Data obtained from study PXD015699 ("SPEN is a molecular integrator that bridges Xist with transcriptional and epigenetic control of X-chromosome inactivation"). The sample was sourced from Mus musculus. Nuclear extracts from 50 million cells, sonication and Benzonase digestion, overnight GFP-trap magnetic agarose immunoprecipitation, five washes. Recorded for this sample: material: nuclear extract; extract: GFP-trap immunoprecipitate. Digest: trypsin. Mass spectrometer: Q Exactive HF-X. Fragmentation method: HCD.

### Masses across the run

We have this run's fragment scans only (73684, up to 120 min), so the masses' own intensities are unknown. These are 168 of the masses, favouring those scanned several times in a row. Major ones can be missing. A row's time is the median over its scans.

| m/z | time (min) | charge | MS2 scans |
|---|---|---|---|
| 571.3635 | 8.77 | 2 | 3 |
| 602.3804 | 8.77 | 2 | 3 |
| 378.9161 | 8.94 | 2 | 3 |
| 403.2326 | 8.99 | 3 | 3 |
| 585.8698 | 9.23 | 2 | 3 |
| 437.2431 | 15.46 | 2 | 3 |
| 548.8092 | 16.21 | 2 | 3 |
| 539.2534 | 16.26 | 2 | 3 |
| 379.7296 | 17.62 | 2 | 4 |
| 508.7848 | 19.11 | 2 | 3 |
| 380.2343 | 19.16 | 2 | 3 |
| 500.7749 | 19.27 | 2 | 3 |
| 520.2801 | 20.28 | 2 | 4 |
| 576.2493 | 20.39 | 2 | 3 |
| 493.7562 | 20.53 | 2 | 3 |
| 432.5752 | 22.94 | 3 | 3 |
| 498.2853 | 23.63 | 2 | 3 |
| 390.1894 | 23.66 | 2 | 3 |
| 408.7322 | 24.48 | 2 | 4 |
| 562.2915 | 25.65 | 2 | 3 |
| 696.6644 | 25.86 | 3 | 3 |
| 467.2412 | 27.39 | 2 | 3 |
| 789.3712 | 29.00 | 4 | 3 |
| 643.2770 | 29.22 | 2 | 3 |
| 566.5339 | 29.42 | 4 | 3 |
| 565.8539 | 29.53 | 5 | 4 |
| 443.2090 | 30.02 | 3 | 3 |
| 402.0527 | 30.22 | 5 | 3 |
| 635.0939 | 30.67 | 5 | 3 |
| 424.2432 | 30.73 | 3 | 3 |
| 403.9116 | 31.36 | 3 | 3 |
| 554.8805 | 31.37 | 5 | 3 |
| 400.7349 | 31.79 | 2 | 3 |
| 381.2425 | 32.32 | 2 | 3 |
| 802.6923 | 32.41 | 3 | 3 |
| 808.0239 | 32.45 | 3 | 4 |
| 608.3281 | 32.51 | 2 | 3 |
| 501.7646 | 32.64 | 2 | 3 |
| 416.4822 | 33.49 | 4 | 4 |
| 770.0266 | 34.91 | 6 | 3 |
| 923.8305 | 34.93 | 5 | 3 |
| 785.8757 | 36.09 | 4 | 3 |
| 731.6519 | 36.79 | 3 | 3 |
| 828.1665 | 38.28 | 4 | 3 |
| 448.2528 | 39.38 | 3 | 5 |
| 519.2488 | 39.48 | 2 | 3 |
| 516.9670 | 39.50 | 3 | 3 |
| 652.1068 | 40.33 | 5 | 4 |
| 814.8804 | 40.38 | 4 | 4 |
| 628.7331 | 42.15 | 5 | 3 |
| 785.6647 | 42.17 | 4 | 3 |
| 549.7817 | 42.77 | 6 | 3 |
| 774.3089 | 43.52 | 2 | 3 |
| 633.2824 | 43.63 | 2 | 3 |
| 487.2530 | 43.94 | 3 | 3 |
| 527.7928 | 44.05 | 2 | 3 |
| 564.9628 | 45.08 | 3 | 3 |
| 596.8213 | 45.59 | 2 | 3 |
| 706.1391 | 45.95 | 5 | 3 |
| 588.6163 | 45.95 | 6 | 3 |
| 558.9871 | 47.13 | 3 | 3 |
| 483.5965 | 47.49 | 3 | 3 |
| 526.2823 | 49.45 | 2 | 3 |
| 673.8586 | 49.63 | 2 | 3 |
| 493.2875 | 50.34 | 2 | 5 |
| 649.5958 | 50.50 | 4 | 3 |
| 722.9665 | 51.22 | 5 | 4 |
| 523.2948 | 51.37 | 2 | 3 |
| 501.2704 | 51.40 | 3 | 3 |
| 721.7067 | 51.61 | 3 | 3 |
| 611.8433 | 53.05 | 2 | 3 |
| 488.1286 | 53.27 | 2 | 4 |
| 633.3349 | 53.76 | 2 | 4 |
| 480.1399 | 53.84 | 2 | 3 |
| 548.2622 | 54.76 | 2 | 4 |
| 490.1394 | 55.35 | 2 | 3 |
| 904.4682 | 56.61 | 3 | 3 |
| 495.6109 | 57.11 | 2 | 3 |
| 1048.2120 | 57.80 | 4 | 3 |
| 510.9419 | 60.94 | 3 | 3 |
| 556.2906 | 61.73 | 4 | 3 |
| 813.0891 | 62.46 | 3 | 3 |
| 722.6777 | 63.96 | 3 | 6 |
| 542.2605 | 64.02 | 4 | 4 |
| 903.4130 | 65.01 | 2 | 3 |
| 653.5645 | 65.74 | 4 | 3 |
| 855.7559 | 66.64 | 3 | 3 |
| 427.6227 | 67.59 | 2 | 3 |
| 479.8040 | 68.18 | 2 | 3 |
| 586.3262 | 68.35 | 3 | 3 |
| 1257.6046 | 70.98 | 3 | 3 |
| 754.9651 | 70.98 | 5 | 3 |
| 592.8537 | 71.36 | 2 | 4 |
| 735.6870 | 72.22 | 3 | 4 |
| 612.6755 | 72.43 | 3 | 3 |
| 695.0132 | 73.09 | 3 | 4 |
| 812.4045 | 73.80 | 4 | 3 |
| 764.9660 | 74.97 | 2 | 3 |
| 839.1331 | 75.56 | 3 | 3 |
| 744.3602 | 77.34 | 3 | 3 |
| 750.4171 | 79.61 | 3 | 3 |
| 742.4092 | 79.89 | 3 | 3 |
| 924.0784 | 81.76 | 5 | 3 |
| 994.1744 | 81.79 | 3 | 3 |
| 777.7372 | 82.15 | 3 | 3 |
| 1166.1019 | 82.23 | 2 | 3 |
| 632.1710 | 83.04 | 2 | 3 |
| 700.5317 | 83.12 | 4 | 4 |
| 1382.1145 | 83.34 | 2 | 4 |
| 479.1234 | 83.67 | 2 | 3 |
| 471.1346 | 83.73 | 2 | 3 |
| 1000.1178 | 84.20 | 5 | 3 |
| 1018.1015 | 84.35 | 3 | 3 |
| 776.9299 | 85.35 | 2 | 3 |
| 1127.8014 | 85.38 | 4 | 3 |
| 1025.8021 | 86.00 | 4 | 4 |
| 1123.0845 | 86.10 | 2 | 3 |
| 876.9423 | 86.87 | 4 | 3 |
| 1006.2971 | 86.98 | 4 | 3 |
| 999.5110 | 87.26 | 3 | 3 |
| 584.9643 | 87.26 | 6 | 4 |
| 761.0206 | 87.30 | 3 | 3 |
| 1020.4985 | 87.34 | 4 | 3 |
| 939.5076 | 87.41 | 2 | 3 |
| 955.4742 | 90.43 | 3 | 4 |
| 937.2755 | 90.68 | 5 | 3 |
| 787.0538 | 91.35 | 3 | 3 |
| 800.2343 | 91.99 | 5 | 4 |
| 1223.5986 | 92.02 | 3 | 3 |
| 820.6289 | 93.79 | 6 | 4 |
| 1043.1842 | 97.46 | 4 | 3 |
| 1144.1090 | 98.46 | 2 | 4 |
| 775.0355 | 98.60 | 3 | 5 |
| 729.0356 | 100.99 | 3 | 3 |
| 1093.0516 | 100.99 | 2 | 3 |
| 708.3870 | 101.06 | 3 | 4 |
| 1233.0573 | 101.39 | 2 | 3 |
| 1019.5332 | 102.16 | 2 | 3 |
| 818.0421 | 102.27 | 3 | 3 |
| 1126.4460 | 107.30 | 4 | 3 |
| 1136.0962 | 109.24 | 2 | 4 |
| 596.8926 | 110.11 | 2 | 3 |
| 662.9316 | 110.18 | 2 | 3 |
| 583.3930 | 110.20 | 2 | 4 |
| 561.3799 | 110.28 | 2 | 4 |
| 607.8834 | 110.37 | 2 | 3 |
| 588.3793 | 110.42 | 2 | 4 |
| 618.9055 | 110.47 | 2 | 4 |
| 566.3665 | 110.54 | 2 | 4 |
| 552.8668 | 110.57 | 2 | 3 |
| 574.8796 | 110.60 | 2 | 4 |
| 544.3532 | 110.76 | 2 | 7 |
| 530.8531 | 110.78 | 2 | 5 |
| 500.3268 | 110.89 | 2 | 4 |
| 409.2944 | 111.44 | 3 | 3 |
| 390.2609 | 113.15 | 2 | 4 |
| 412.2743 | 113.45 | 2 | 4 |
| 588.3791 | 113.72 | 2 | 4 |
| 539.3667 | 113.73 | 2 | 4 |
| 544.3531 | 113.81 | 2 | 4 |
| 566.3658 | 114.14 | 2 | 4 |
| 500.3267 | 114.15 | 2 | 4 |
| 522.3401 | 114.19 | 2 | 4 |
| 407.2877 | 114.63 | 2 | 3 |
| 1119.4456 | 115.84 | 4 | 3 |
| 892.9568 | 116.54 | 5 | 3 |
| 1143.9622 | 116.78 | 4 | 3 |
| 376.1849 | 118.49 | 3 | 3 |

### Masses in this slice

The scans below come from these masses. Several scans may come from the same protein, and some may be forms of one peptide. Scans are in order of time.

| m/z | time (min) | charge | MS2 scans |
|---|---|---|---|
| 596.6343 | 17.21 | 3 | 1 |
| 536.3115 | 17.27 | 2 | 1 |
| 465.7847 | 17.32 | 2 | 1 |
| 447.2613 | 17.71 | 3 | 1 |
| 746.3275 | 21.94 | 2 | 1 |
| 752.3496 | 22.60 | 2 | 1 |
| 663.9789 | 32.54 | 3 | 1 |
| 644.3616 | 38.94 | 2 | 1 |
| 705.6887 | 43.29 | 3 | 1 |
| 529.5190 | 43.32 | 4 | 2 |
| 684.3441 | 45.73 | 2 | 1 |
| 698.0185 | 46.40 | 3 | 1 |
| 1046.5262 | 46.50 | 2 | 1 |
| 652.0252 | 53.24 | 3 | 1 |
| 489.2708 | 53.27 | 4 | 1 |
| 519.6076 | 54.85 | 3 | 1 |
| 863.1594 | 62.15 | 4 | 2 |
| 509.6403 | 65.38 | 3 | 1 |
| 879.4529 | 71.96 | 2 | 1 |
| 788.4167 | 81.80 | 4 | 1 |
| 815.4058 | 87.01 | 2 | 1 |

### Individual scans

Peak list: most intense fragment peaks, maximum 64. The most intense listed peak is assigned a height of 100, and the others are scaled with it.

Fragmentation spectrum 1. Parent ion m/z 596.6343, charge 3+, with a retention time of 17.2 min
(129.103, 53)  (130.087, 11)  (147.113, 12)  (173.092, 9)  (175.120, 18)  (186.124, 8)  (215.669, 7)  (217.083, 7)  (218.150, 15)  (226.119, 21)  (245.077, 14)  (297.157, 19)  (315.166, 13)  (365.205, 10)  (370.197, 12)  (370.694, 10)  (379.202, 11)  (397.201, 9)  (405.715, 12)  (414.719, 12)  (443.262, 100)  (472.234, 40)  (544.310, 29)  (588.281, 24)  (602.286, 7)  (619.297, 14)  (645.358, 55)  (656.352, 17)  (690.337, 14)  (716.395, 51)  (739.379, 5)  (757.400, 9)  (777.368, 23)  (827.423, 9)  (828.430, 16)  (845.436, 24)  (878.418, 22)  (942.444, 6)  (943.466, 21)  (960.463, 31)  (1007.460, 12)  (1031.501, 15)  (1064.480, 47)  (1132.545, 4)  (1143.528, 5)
Sequences that fit:
1. RKQNETADEATTPQAK (0.99)
Peak annotations: 443.262 = y4 | 645.358 = y6 | 129.103 = y1-H2O | 716.395 = y7 | 472.234 = b8^2 | 960.463 = y9 | 544.310 = y5 | 845.436 = y8 | 777.368 = b14-NH3^2 | 943.466 = b8 | 226.119 = internal PQ | 297.157 = internal PQA | 656.352 = b5 | 828.430 = b7 | 1031.501 = y10 | 218.150 = y2 | 245.077 = internal DE | 405.715 = b7-H2O^2 | 147.113 = y1 | 414.719 = b7^2 | 370.197 = b6-H2O^2 | 130.087 = y1-NH3 | 379.202 = b6^2 | 173.092 = internal TA | 757.400 = b6 | 827.423 = y8-H2O | 217.083 = internal DE-CO | 942.444 = y9-H2O | 739.379 = b6-H2O | 1132.545 = y11
Another precursor seems to contribute: KGETSAANMQR, charge 2, m/z 596.79; its peaks: 175.120 = y1 | 186.124 = b2 | 315.166 = b3 | 619.297 = y5 | 690.337 = y6 | 878.418 = y8 | 1007.460 = y9 | 1064.480 = y10

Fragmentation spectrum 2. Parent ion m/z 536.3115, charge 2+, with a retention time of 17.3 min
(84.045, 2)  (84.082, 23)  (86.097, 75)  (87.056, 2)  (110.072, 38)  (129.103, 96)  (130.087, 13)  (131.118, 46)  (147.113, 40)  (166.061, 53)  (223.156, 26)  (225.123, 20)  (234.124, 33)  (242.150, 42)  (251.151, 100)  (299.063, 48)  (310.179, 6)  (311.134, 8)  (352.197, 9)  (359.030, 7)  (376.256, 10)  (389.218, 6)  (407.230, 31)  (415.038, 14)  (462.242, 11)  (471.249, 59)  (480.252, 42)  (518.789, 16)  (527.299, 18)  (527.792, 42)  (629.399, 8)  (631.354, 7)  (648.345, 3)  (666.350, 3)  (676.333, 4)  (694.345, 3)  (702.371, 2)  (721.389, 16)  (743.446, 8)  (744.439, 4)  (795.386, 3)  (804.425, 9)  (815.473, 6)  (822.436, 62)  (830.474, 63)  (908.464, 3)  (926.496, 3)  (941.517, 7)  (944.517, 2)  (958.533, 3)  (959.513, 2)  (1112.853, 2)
Sequences that fit:
1. LQSNGPVTKK (0.99)
Peak annotations: 129.103 = y1-H2O | 86.097 = L/I immonium | 830.474 = y8 | 242.150 = b2 | 147.113 = y1 | 407.230 = y8-NH3^2 | 84.082 = K-NH3 immonium | 225.123 = b2-NH3 | 130.087 = y1-NH3 | 376.256 = y3 | 629.399 = y6 | 743.446 = y7 | 958.533 = y9 | 84.045 = Q-NH3 immonium | 87.056 = N immonium

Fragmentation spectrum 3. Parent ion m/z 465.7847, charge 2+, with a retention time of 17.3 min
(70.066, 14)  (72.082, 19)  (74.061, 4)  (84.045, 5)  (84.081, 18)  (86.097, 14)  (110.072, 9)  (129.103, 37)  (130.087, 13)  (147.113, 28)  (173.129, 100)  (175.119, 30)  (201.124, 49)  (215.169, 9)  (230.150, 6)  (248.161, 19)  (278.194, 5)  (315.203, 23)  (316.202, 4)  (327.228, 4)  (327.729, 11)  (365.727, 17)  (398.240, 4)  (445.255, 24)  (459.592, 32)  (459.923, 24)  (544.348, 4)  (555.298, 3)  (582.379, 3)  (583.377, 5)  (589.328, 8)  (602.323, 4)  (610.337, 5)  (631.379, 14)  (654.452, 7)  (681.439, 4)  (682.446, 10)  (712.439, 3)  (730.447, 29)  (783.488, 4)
Sequences that fit:
1. TVVSKTPAK (0.99)
Peak annotations: 173.129 = a2 | 201.124 = b2 | 129.103 = y1-H2O | 730.447 = y7 | 147.113 = y1 | 315.203 = y3 | 72.082 = V immonium | 84.081 = K-NH3 immonium | 365.727 = y7^2 | 631.379 = y6 | 70.066 = P immonium | 130.087 = y1-NH3 | 230.150 = internal KT | 74.061 = a1 | 398.240 = y4-H2O | 544.348 = y5 | 712.439 = y7-H2O

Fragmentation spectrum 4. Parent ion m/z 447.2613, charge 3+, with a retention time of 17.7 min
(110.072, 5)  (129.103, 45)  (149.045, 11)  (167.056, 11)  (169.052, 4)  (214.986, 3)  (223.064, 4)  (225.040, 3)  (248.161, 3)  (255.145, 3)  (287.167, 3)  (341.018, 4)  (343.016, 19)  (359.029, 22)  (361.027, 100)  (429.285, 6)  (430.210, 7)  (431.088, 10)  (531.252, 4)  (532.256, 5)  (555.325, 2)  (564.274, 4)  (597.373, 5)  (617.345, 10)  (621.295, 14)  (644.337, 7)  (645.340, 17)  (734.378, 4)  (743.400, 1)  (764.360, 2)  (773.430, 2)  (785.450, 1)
Sequences that fit:
1. KAAGGAVSTPAPGKK (0.60)
2. another sequence or form (0.40)
Peak annotations: 129.103 = y1-H2O | 429.285 = y4 | 597.373 = y6 | 555.325 = b7 | 785.450 = y8 | 743.400 = b9

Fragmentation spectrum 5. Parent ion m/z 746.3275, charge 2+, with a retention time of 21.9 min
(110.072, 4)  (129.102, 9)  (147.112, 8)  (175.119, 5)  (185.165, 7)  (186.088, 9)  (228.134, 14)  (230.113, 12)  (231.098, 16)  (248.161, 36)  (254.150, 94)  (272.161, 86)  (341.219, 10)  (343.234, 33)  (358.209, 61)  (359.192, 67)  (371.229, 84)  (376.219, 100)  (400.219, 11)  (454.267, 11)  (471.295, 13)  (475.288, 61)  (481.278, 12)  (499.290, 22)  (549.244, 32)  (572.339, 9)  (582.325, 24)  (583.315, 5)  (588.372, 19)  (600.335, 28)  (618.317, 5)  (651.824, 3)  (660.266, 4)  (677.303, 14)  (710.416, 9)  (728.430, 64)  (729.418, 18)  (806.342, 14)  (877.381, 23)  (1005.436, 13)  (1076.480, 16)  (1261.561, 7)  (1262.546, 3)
Sequences that fit:
1. TEGQAQAEQPSCSR (0.90)
Peak annotations: 549.244 = y5 | 877.381 = y8 | 231.098 = b2 | 1076.480 = y10 | 677.303 = y6 | 806.342 = y7 | 1005.436 = y9 | 1261.561 = y12 | 175.119 = y1

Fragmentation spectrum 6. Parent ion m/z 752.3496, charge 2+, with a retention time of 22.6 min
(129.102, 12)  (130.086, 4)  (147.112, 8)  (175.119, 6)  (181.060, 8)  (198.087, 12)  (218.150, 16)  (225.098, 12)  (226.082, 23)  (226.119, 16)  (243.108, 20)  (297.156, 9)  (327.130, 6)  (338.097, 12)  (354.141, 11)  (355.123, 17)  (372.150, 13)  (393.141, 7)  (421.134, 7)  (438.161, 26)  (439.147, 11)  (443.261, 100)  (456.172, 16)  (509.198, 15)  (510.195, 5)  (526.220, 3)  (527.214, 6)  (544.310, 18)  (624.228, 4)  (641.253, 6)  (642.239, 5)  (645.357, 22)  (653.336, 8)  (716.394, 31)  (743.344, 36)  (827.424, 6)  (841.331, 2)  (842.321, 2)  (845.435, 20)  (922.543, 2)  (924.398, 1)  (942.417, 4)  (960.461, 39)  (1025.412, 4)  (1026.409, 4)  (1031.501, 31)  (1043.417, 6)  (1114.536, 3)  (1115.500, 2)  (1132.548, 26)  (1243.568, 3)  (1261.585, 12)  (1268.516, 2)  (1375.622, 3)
Against scan 1, this peptide measures about 284.20 Da lighter. The peaks in common include that scan's y4, y5, y6, y7, y8, y9, y10 and y11. Shifted by that mass: scan 1's b5 to 372.150 (b3 here).
Sequences that fit:
1. QNETADEATTPQAK (0.99)
Peak annotations: 443.261 = y4 | 960.461 = y9 | 743.344 = prec-H2O^2 | 716.394 = y7 | 1031.501 = y10 | 1132.548 = y11 | 226.082 = b2-NH3 | 645.357 = y6 | 243.108 = b2 | 845.435 = y8 | 544.310 = y5 | 355.123 = b3-NH3 | 218.150 = y2 | 456.172 = b4-NH3 | 226.119 = internal PQ | 372.150 = b3 | 225.098 = b2-H2O | 129.102 = y1-H2O | 1261.585 = y12 | 354.141 = b3-H2O | 297.156 = internal PQA | 147.112 = y1 | 527.214 = b5-NH3 | 641.253 = b6-H2O | 827.424 = y8-H2O | 1043.417 = b10-H2O | 642.239 = b6-NH3 | 130.086 = y1-NH3 | 1375.622 = y13 | 526.220 = b5-H2O | 1243.568 = y12-H2O | 1114.536 = y11-H2O | 841.331 = b8-H2O | 842.321 = b8-NH3

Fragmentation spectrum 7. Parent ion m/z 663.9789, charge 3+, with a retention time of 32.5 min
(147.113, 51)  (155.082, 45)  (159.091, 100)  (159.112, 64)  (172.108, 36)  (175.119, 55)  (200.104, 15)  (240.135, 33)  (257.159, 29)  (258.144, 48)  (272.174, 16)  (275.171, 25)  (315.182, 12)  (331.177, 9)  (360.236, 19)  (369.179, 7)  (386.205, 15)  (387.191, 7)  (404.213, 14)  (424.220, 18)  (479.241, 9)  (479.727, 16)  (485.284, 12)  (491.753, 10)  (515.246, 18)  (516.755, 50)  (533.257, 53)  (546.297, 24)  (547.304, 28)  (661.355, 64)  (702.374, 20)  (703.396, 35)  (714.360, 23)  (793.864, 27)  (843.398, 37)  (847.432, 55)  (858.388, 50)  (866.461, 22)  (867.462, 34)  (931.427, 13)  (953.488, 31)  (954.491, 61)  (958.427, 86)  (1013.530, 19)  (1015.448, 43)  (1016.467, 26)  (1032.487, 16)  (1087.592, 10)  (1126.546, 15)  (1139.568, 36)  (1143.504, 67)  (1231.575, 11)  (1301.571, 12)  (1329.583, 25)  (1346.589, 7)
Sequences that fit:
1. LWREEEDGQWKEEQK (0.99)
Peak annotations: 159.091 = W immonium | 958.427 = b7 | 1143.504 = b9 | 661.355 = y5 | 847.432 = y6 | 533.257 = y4 | 147.113 = y1 | 516.755 = y8^2 | 858.388 = b13^2 | 258.144 = y2-NH3 | 1015.448 = b8 | 843.398 = b6 | 257.159 = y2-H2O | 793.864 = b12^2 | 1329.583 = b10 | 275.171 = y2 | 714.360 = b5 | 424.220 = y6^2 | 515.246 = y4-H2O | 272.174 = a2 | 386.205 = y3-H2O | 404.213 = y3 | 315.182 = internal WK | 331.177 = y5^2 | 479.241 = y7-H2O^2 | 387.191 = y3-NH3

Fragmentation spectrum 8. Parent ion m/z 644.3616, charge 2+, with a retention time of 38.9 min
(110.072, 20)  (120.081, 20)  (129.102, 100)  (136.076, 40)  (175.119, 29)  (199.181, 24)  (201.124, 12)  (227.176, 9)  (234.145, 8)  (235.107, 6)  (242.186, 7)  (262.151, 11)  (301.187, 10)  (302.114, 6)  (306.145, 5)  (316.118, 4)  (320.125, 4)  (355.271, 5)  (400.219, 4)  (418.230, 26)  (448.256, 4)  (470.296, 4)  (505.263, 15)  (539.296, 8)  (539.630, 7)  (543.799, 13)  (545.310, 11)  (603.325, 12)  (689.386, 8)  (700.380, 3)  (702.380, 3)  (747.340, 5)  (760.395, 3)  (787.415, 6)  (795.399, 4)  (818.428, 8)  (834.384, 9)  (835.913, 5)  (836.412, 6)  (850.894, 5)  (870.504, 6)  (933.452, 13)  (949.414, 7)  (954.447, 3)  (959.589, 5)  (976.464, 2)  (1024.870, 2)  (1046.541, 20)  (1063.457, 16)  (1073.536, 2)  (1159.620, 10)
Sequences that fit:
1. KLLDEALSPSSK (0.99)
Peak annotations: 129.102 = y1-H2O | 418.230 = y4 | 1046.541 = y10 | 505.263 = y5 | 933.452 = y9 | 1159.620 = y11 | 818.428 = y8 | 689.386 = y7 | 234.145 = y2 | 242.186 = b2 | 870.504 = b8 | 355.271 = b3 | 470.296 = b4 | 400.219 = y4-H2O

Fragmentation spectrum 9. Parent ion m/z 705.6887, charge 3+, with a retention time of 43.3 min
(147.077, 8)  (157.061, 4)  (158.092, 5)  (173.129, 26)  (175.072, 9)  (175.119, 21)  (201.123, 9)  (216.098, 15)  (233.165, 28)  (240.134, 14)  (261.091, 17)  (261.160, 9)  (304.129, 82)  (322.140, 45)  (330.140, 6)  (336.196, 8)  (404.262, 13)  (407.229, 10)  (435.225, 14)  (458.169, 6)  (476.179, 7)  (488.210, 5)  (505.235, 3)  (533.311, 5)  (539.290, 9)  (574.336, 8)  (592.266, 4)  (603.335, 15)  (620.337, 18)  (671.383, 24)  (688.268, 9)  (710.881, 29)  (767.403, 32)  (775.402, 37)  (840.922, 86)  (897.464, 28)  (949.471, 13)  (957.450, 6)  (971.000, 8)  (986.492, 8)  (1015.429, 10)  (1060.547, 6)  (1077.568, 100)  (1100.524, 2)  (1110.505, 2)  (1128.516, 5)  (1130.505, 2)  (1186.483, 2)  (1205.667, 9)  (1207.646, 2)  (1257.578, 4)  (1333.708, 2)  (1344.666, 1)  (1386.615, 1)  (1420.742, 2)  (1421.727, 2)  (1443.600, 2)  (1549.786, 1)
Sequences that fit:
1. SSFIMESQKPNVFSETRK (0.99)
Peak annotations: 1077.568 = y9 | 840.922 = y14^2 | 304.129 = b3-H2O | 322.140 = b3 | 775.402 = y13^2 | 767.403 = y6 | 710.881 = y12^2 | 233.165 = internal FI-CO | 897.464 = y15^2 | 620.337 = y5 | 261.091 = internal ME | 216.098 = internal SQ | 603.335 = y10^2 | 435.225 = b4 | 404.262 = y3 | 407.229 = a4 | 261.160 = internal FI | 175.072 = b2 | 539.290 = y9^2 | 1205.667 = y10 | 147.077 = a2 | 971.000 = y16^2 | 476.179 = internal MESQ | 1060.547 = y9-NH3 | 533.311 = y4 | 157.061 = b2-H2O | 1420.742 = y12 | 1333.708 = y11 | 1549.786 = y13

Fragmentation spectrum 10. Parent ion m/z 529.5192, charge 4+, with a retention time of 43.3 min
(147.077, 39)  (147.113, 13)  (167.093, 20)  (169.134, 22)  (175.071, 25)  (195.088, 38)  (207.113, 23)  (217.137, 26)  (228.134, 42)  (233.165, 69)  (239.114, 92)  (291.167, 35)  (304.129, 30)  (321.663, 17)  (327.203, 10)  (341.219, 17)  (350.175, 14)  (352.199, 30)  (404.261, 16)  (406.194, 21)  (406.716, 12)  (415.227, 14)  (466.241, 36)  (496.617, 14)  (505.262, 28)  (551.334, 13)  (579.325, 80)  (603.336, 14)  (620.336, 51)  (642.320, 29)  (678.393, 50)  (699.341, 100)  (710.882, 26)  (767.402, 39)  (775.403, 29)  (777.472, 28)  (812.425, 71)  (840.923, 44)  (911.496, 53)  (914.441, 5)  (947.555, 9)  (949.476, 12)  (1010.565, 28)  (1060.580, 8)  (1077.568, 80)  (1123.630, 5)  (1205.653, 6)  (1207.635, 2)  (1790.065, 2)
The same neutral mass as scan 9, in a different charge state and at about the same time. Shared peaks include scan 9's y3, y5, y6, y9, y10^2, y12^2, y13^2 and y14^2.
Sequences that fit:
1. SSFIMESQKPNVFSETRK (0.99)
Peak annotations: 1077.568 = y9 | 620.336 = y5 | 840.923 = y14^2 | 147.077 = a2 | 767.402 = y6 | 304.129 = b3-H2O | 775.403 = y13^2 | 710.882 = y12^2 | 175.071 = b2 | 404.261 = y3 | 603.336 = y10^2 | 147.113 = y1

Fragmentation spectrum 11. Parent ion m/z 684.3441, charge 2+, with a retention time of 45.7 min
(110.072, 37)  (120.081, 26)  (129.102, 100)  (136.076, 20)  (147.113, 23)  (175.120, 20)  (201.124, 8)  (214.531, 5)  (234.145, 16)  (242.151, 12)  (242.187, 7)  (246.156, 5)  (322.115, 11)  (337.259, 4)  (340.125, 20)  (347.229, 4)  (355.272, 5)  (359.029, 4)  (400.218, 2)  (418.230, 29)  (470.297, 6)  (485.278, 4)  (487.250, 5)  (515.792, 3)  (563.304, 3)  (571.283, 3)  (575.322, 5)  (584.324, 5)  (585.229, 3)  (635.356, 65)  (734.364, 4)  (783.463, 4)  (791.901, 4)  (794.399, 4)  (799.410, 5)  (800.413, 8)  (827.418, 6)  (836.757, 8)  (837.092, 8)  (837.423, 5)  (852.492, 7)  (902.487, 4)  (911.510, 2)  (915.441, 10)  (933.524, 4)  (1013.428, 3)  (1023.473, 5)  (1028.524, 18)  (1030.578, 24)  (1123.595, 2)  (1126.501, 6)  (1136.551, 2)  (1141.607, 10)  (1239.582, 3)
Against scan 8, the neutral mass is about 79.97 Da heavier. The peaks in common include that scan's b2, b3, b4, y2 and y4. Moved by the same mass: that scan's y5 to 585.229, y9 to 1013.428, y10 to 1126.501, y11 to 1239.582.
Sequences that fit:
1. KLLDEALS[Phospho]PSSK (0.99)
Peak annotations: 129.102 = y1-H2O | 635.356 = prec-H3PO4^2 | 418.230 = y4 | 147.113 = y1 | 1028.524 = y10-H3PO4 | 234.145 = y2 | 915.441 = y9-H3PO4 | 1141.607 = y11-H3PO4 | 800.413 = y8-H3PO4 | 242.187 = b2 | 1126.501 = y10 | 470.297 = b4 | 355.272 = b3 | 487.250 = y5-H3PO4 | 783.463 = b7 | 337.259 = b3-H2O | 1239.582 = y11 | 1013.428 = y9 | 585.229 = y5 | 400.218 = y4-H2O | 1123.595 = b11-H3PO4

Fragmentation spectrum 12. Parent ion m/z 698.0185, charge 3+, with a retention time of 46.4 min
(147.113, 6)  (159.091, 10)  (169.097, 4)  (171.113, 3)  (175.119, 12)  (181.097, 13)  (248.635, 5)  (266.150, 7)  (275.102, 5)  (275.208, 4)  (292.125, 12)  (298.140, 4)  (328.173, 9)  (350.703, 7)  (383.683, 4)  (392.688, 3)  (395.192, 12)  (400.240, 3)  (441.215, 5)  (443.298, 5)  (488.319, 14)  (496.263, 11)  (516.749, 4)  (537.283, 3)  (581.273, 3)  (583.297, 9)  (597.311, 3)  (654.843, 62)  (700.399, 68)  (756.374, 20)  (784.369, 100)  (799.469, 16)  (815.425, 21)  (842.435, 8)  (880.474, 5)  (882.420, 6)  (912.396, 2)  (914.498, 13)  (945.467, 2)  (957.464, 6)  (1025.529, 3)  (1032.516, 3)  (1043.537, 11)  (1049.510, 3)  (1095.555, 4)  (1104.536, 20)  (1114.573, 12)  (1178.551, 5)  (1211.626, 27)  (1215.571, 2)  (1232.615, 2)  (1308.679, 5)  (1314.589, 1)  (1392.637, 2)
Sequences that fit:
1. RGNPASSNPPAEVDPDTVLR (0.99)
Peak annotations: 784.369 = b8 | 700.399 = y6 | 654.843 = y12^2 | 1211.626 = y11 | 815.425 = y7 | 756.374 = a8 | 488.319 = y4 | 914.498 = y8 | 395.192 = internal PPAE | 175.119 = y1 | 1114.573 = y10 | 496.263 = b5 | 1043.537 = y9 | 583.297 = b6 | 328.173 = b3 | 350.703 = y6^2 | 266.150 = internal PPA | 1178.551 = b12 | 1308.679 = y12 | 441.215 = b9^2 | 248.635 = b5^2 | 383.683 = b8-H2O^2 | 169.097 = internal PA | 516.749 = b11-NH3^2 | 298.140 = internal PAE | 392.688 = b8^2 | 597.311 = y11-H2O^2 | 1025.529 = y9-H2O | 581.273 = b12-NH3^2 | 1049.510 = b11

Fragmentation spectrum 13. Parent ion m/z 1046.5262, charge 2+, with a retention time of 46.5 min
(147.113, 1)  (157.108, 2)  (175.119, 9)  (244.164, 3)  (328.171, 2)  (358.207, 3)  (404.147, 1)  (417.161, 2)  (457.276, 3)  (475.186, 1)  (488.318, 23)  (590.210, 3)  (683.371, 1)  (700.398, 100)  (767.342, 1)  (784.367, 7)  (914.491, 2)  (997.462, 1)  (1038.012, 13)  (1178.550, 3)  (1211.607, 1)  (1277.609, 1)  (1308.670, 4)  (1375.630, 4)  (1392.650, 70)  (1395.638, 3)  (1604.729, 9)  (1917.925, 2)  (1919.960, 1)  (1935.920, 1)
Same neutral mass as scan 12, at another charge and at about the same time. The peaks in common include scan 12's b8, b12, y1, y4, y6, y8, y11 and y12.
Sequences that fit:
1. RGNPASSNPPAEVDPDTVLR (0.90)
Peak annotations: 700.398 = y6 | 1392.650 = b14 | 488.318 = y4 | 1038.012 = prec-NH3^2 | 1604.729 = b16 | 175.119 = y1 | 784.367 = b8 | 1375.630 = b14-NH3 | 1308.670 = y12 | 1178.550 = b12 | 914.491 = y8 | 1917.925 = b19 | 157.108 = y1-H2O | 328.171 = b3 | 683.371 = y6-NH3 | 767.342 = b8-NH3 | 1277.609 = b13 | 1935.920 = y19 | 1211.607 = y11

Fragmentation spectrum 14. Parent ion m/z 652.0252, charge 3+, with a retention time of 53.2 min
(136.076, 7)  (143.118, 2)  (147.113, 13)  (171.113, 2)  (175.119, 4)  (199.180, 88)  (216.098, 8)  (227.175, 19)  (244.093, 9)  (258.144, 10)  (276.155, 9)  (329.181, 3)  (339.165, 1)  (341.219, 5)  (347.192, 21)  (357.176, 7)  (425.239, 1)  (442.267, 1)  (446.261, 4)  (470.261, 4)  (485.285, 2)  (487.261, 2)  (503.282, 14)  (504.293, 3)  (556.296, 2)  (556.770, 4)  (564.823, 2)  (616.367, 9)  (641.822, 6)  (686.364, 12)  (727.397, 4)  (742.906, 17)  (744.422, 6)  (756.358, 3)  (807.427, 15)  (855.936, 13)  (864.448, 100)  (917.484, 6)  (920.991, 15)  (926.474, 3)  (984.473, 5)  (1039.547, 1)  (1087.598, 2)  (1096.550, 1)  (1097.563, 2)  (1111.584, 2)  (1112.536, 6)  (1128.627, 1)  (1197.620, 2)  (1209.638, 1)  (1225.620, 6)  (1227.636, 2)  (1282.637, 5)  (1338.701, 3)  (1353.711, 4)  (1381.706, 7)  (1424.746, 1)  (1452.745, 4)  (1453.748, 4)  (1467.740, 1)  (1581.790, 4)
Sequences that fit:
1. LINELNEREVQLGVAEK (0.99)
Peak annotations: 864.448 = y15^2 | 199.180 = a2 | 347.192 = y3 | 227.175 = b2 | 742.906 = y13^2 | 920.991 = y16^2 | 807.427 = y14^2 | 503.282 = y5 | 855.936 = y15-NH3^2 | 147.113 = y1 | 686.364 = y12^2 | 258.144 = y2-H2O | 244.093 = internal NE | 276.155 = y2 | 616.367 = y6 | 216.098 = internal NE-CO | 357.176 = internal INE | 744.422 = y7 | 341.219 = b3 | 446.261 = y4 | 1353.711 = y12-H2O | 727.397 = y7-NH3 | 470.261 = b4 | 329.181 = y3-H2O | 1338.701 = b11 | 564.823 = y10^2 | 171.113 = internal LG | 143.118 = internal LG-CO | 442.267 = a4 | 339.165 = internal INE-H2O | 1128.627 = y10

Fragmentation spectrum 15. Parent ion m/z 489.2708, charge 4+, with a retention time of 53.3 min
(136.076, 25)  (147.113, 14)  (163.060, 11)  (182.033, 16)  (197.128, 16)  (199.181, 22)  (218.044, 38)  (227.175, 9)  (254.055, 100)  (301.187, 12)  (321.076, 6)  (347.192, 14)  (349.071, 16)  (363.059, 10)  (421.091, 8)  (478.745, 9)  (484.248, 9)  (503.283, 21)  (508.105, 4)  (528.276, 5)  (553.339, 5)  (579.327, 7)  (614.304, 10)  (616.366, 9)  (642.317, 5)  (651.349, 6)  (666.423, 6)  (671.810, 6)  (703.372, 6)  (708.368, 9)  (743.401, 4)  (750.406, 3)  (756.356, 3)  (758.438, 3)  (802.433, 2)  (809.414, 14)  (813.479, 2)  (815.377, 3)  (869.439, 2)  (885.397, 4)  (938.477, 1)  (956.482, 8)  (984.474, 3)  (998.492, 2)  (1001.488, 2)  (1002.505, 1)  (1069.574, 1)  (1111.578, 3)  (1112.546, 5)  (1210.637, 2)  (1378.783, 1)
The same neutral mass as scan 14, in a different charge state and at about the same time. Recurring here: that scan's b2, y1, y3, y5 and y6.
Sequences that fit:
1. LINELNEREVQLGVAEK (0.90)
Peak annotations: 199.181 = a2 | 503.283 = y5 | 147.113 = y1 | 347.192 = y3 | 616.366 = y6 | 227.175 = b2 | 1111.578 = b9 | 1210.637 = b10
Another precursor seems to contribute: QLGDVFTEEKFR, charge 3, m/z 490.25; its peaks: 579.327 = y4 | 708.368 = y5 | 809.414 = y6 | 956.482 = y7

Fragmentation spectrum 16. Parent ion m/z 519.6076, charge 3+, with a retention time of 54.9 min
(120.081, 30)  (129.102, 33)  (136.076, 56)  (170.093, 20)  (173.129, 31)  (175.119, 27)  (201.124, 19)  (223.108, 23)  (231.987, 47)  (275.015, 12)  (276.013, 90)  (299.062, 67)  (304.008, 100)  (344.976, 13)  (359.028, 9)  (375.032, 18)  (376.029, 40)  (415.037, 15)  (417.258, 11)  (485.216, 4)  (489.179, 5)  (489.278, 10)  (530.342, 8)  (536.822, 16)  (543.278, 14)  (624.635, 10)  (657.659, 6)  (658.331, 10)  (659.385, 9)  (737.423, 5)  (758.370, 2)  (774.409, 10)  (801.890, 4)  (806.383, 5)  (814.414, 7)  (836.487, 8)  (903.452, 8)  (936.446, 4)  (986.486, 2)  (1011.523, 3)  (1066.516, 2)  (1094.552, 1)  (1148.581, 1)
Sequences that fit: none found

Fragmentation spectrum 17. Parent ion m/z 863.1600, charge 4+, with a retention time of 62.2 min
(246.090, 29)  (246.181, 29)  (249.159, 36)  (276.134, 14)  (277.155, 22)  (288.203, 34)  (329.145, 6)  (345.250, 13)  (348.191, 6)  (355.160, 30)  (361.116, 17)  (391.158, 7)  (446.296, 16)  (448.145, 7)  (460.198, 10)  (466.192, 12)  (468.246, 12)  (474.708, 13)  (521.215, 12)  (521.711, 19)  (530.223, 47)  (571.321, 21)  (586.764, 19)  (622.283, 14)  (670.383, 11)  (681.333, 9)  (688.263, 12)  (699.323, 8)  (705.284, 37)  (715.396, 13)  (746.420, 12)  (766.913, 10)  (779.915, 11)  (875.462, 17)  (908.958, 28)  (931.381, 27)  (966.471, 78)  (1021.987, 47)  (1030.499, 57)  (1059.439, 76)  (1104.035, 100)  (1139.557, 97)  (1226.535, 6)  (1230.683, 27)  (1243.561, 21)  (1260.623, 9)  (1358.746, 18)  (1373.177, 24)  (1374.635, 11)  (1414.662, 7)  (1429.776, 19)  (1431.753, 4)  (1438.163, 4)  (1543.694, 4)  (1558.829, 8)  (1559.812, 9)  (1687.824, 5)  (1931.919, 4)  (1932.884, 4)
Sequences that fit:
1. MNDSKEPEQIAFQDEEEAQLNKENWTVVK (0.99)
Peak annotations: 1104.035 = y18^2 | 1139.557 = y19^2 | 966.471 = y16^2 | 1059.439 = b9 | 1030.499 = y17^2 | 530.223 = b9^2 | 1021.987 = y17-NH3^2 | 705.284 = b6 | 355.160 = internal PEQ | 246.090 = b2 | 246.181 = y2 | 908.958 = y15^2 | 931.381 = b8 | 1230.683 = y10 | 1373.177 = y23^2 | 1243.561 = b11 | 1429.776 = y12 | 521.711 = b9-NH3^2 | 586.764 = b10^2 | 1358.746 = y11 | 361.116 = b3 | 875.462 = y7 | 446.296 = y4 | 276.134 = internal FQ | 622.283 = b11^2 | 715.396 = y12^2 | 345.250 = y3 | 746.420 = y6 | 521.215 = b9-H2O^2 | 468.246 = internal PEQI | 688.263 = b6-NH3 | 466.192 = b8^2 | 779.915 = y13^2 | 1558.829 = y13 | 448.145 = b4 | 391.158 = internal FQD | 329.145 = internal EAQ | 1226.535 = b11-NH3 | 1931.919 = y16

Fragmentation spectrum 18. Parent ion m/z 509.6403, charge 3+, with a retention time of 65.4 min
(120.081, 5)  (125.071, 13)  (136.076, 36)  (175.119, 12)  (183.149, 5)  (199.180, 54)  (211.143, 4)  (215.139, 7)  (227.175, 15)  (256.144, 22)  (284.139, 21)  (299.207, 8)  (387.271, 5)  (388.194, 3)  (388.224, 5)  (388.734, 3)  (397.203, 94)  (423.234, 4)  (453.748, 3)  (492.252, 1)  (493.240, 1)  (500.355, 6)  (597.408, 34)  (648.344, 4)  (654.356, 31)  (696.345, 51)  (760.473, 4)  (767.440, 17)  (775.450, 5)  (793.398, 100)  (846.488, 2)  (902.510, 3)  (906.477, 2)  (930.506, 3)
Sequences that fit:
1. RVVPSDLYPLVLR (0.99)
Peak annotations: 136.076 = Y immonium | 597.408 = y5 | 654.356 = b6 | 767.440 = b7 | 175.119 = y1 | 299.207 = y5^2 | 500.355 = y4 | 387.271 = y3 | 760.473 = y6 | 902.510 = a8 | 930.506 = b8

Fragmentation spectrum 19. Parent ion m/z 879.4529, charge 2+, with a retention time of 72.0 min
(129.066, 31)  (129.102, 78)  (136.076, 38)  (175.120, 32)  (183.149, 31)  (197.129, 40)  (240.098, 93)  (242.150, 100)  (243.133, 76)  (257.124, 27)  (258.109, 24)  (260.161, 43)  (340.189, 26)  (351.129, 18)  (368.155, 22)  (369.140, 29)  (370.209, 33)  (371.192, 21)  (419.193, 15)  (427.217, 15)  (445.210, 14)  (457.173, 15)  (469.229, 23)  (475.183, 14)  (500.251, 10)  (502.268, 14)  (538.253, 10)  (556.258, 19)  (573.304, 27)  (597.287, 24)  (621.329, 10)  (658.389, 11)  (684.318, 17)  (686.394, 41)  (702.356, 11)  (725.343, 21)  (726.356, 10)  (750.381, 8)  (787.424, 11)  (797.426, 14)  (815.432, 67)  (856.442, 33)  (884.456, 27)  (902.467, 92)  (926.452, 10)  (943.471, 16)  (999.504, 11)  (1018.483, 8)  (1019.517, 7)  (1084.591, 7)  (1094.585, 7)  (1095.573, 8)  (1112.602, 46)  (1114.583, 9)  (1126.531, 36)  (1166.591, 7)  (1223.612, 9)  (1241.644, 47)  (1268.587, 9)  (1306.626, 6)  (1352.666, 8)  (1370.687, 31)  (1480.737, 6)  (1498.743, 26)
Sequences that fit:
1. KLMEALESPLEEQQI (0.99)
Peak annotations: 242.150 = y2-H2O | 240.098 = internal EQ-H2O | 902.467 = b8 | 243.133 = y2-NH3 | 815.432 = b7 | 1241.644 = b11 | 1112.602 = b10 | 260.161 = y2 | 686.394 = b6 | 370.209 = y3-H2O | 856.442 = y7 | 1370.687 = b12 | 884.456 = b8-H2O | 573.304 = b5 | 257.124 = internal QQ | 340.189 = internal PLE | 1498.743 = b13 | 258.109 = internal EQ | 597.287 = internal PLEEQ | 469.229 = internal PLEE | 371.192 = y3-NH3 | 725.343 = internal PLEEQQ | 943.471 = y8 | 427.217 = internal LESP | 502.268 = b4 | 445.210 = internal LMEA | 797.426 = b7-H2O | 999.504 = b9 | 926.452 = y8-NH3 | 621.329 = b11^2 | 1095.573 = b10-NH3 | 1352.666 = b12-H2O | 1094.585 = b10-H2O | 1480.737 = b13-H2O

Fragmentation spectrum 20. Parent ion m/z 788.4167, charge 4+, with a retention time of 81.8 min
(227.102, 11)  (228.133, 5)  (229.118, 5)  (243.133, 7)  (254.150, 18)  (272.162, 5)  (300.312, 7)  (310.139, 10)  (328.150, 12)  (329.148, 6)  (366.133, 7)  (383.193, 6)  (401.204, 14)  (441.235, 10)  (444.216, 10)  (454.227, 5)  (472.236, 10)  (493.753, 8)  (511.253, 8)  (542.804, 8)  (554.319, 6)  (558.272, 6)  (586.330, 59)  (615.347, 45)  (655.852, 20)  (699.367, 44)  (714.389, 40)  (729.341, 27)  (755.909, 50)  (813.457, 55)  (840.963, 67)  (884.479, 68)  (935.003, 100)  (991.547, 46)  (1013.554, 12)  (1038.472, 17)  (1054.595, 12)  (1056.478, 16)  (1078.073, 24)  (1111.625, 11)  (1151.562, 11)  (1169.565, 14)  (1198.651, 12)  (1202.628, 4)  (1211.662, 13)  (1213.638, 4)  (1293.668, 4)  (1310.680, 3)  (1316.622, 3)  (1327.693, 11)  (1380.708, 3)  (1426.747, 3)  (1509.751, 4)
Sequences that fit:
1. ASLEAGAEPETIITSGLISPEGLAIDHFRR (0.99)
Peak annotations: 935.003 = y17^2 | 884.479 = y16^2 | 840.963 = y15^2 | 755.909 = y13^2 | 991.547 = y18^2 | 615.347 = y4 | 699.367 = y12^2 | 729.341 = b8 | 655.852 = y11^2 | 254.150 = b3-H2O | 1038.472 = b11-H2O | 1056.478 = b11 | 401.204 = b4 | 1169.565 = b12 | 1211.662 = y22^2 | 328.150 = internal PET | 1151.562 = b12-H2O | 227.102 = internal EP | 310.139 = internal PET-H2O | 441.235 = internal HFR | 472.236 = b5 | 511.253 = b6-H2O | 542.804 = y9^2 | 243.133 = internal LE | 329.148 = internal EAGA | 554.319 = internal PETII | 383.193 = b4-H2O | 229.118 = internal ID | 454.227 = b5-H2O | 272.162 = b3 | 1293.668 = y11-NH3 | 1213.638 = y10 | 1509.751 = b16-H2O | 1380.708 = y12-NH3

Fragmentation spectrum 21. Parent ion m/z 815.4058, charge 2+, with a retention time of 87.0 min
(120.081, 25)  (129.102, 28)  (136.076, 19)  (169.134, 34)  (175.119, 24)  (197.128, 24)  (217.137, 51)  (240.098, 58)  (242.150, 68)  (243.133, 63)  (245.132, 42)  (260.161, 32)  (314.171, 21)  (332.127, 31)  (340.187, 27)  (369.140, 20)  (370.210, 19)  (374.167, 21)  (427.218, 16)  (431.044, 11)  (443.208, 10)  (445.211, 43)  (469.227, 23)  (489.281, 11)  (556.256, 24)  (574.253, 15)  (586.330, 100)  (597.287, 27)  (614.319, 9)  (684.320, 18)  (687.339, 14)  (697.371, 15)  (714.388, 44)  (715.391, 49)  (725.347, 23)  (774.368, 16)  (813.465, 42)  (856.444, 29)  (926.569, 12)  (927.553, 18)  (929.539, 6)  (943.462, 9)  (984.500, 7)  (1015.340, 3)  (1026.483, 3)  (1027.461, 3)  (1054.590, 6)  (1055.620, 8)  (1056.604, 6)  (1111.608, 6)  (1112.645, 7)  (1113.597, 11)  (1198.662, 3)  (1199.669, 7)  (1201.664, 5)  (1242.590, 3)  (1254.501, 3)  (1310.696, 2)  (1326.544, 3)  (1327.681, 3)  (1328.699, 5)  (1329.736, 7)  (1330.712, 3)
Compared with scan 19, this peptide measures about 128.09 Da lighter. Shared peaks include that scan's y2, y7 and y8. Shifted by that mass: scan 19's b5 to 445.211 (b4 here), b7 to 687.339 (b6 here), b8 to 774.368 (b7 here), b10 to 984.500 (b9 here), b12 to 1242.590 (b11 here).
Sequences that fit:
1. LMEALESPLEEQQI (0.99)
Peak annotations: 242.150 = y2-H2O | 243.133 = y2-NH3 | 217.137 = a2 | 445.211 = b4 | 245.132 = b2 | 260.161 = y2 | 332.127 = internal MEA | 856.444 = y7 | 340.187 = internal PLE | 597.287 = internal PLEEQ | 725.347 = internal PLEEQQ | 469.227 = internal PLEE | 314.171 = internal EAL | 370.210 = y3-H2O | 774.368 = b7 | 427.218 = internal LESP | 687.339 = b6 | 943.462 = y8 | 984.500 = b9 | 1242.590 = b11

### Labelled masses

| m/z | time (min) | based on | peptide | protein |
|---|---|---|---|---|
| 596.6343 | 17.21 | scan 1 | RKQNETADEATTPQAK | Nolc1 |
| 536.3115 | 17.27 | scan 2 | LQSNGPVTKK | Nolc1 |
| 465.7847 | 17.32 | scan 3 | TVVSKTPAK | Nolc1 |
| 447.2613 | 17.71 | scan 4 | KAAGGAVSTPAPGKK (uncertain) | Nolc1, if the peptide is right |
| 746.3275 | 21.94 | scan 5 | TEGQAQAEQPSCSR | Rbmx2 |
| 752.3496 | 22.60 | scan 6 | QNETADEATTPQAK | Nolc1 |
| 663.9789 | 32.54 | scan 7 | LWREEEDGQWKEEQK | Sec13 |
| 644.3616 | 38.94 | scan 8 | KLLDEALSPSSK | Champ1 |
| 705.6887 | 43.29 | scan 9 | SSFIMESQKPNVFSETRK | Champ1 |
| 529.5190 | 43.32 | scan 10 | SSFIMESQKPNVFSETRK | Champ1 |
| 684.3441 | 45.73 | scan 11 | KLLDEALS[Phospho]PSSK | Champ1 |
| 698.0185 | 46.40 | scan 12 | RGNPASSNPPAEVDPDTVLR | Poldip3 |
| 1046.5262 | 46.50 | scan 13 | RGNPASSNPPAEVDPDTVLR | Poldip3 |
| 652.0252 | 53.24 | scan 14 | LINELNEREVQLGVAEK | Rbmx2 |
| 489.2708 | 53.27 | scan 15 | LINELNEREVQLGVAEK | Rbmx2 |
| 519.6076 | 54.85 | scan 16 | not assigned | - |
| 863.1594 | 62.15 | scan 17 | MNDSKEPEQIAFQDEEEAQLNKENWTVVK | Chaf1b |
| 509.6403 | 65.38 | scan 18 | RVVPSDLYPLVLR | Nolc1 |
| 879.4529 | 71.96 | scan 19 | KLMEALESPLEEQQI | Champ1 |
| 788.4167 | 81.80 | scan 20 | ASLEAGAEPETIITSGLISPEGLAIDHFRR | Nid2 |
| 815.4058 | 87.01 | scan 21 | LMEALESPLEEQQI | Champ1 |

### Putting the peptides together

- Scans 1, 2, 3, 6 and 18: 5 peptides of Nucleolar and coiled-body phosphoprotein 1 (Nolc1, E9Q5C9). These scans cover residues 8-20, 69-78, 352-360 and 589-604 of its 702 residues. Scan 4 may belong here too.
- Scans 5, 14 and 15: 2 peptides of RNA-binding motif protein, X-linked 2 (Rbmx2, Q8R0F5). These scans cover residues 9-25 and 175-188 of its 326 residues.
- Scans 8, 9, 10, 11, 19 and 21: 4 peptides of Chromosome alignment-maintaining phosphoprotein 1 (Champ1, Q8K327). These scans cover residues 471-488, 596-607 and 788-802 of its 802 residues.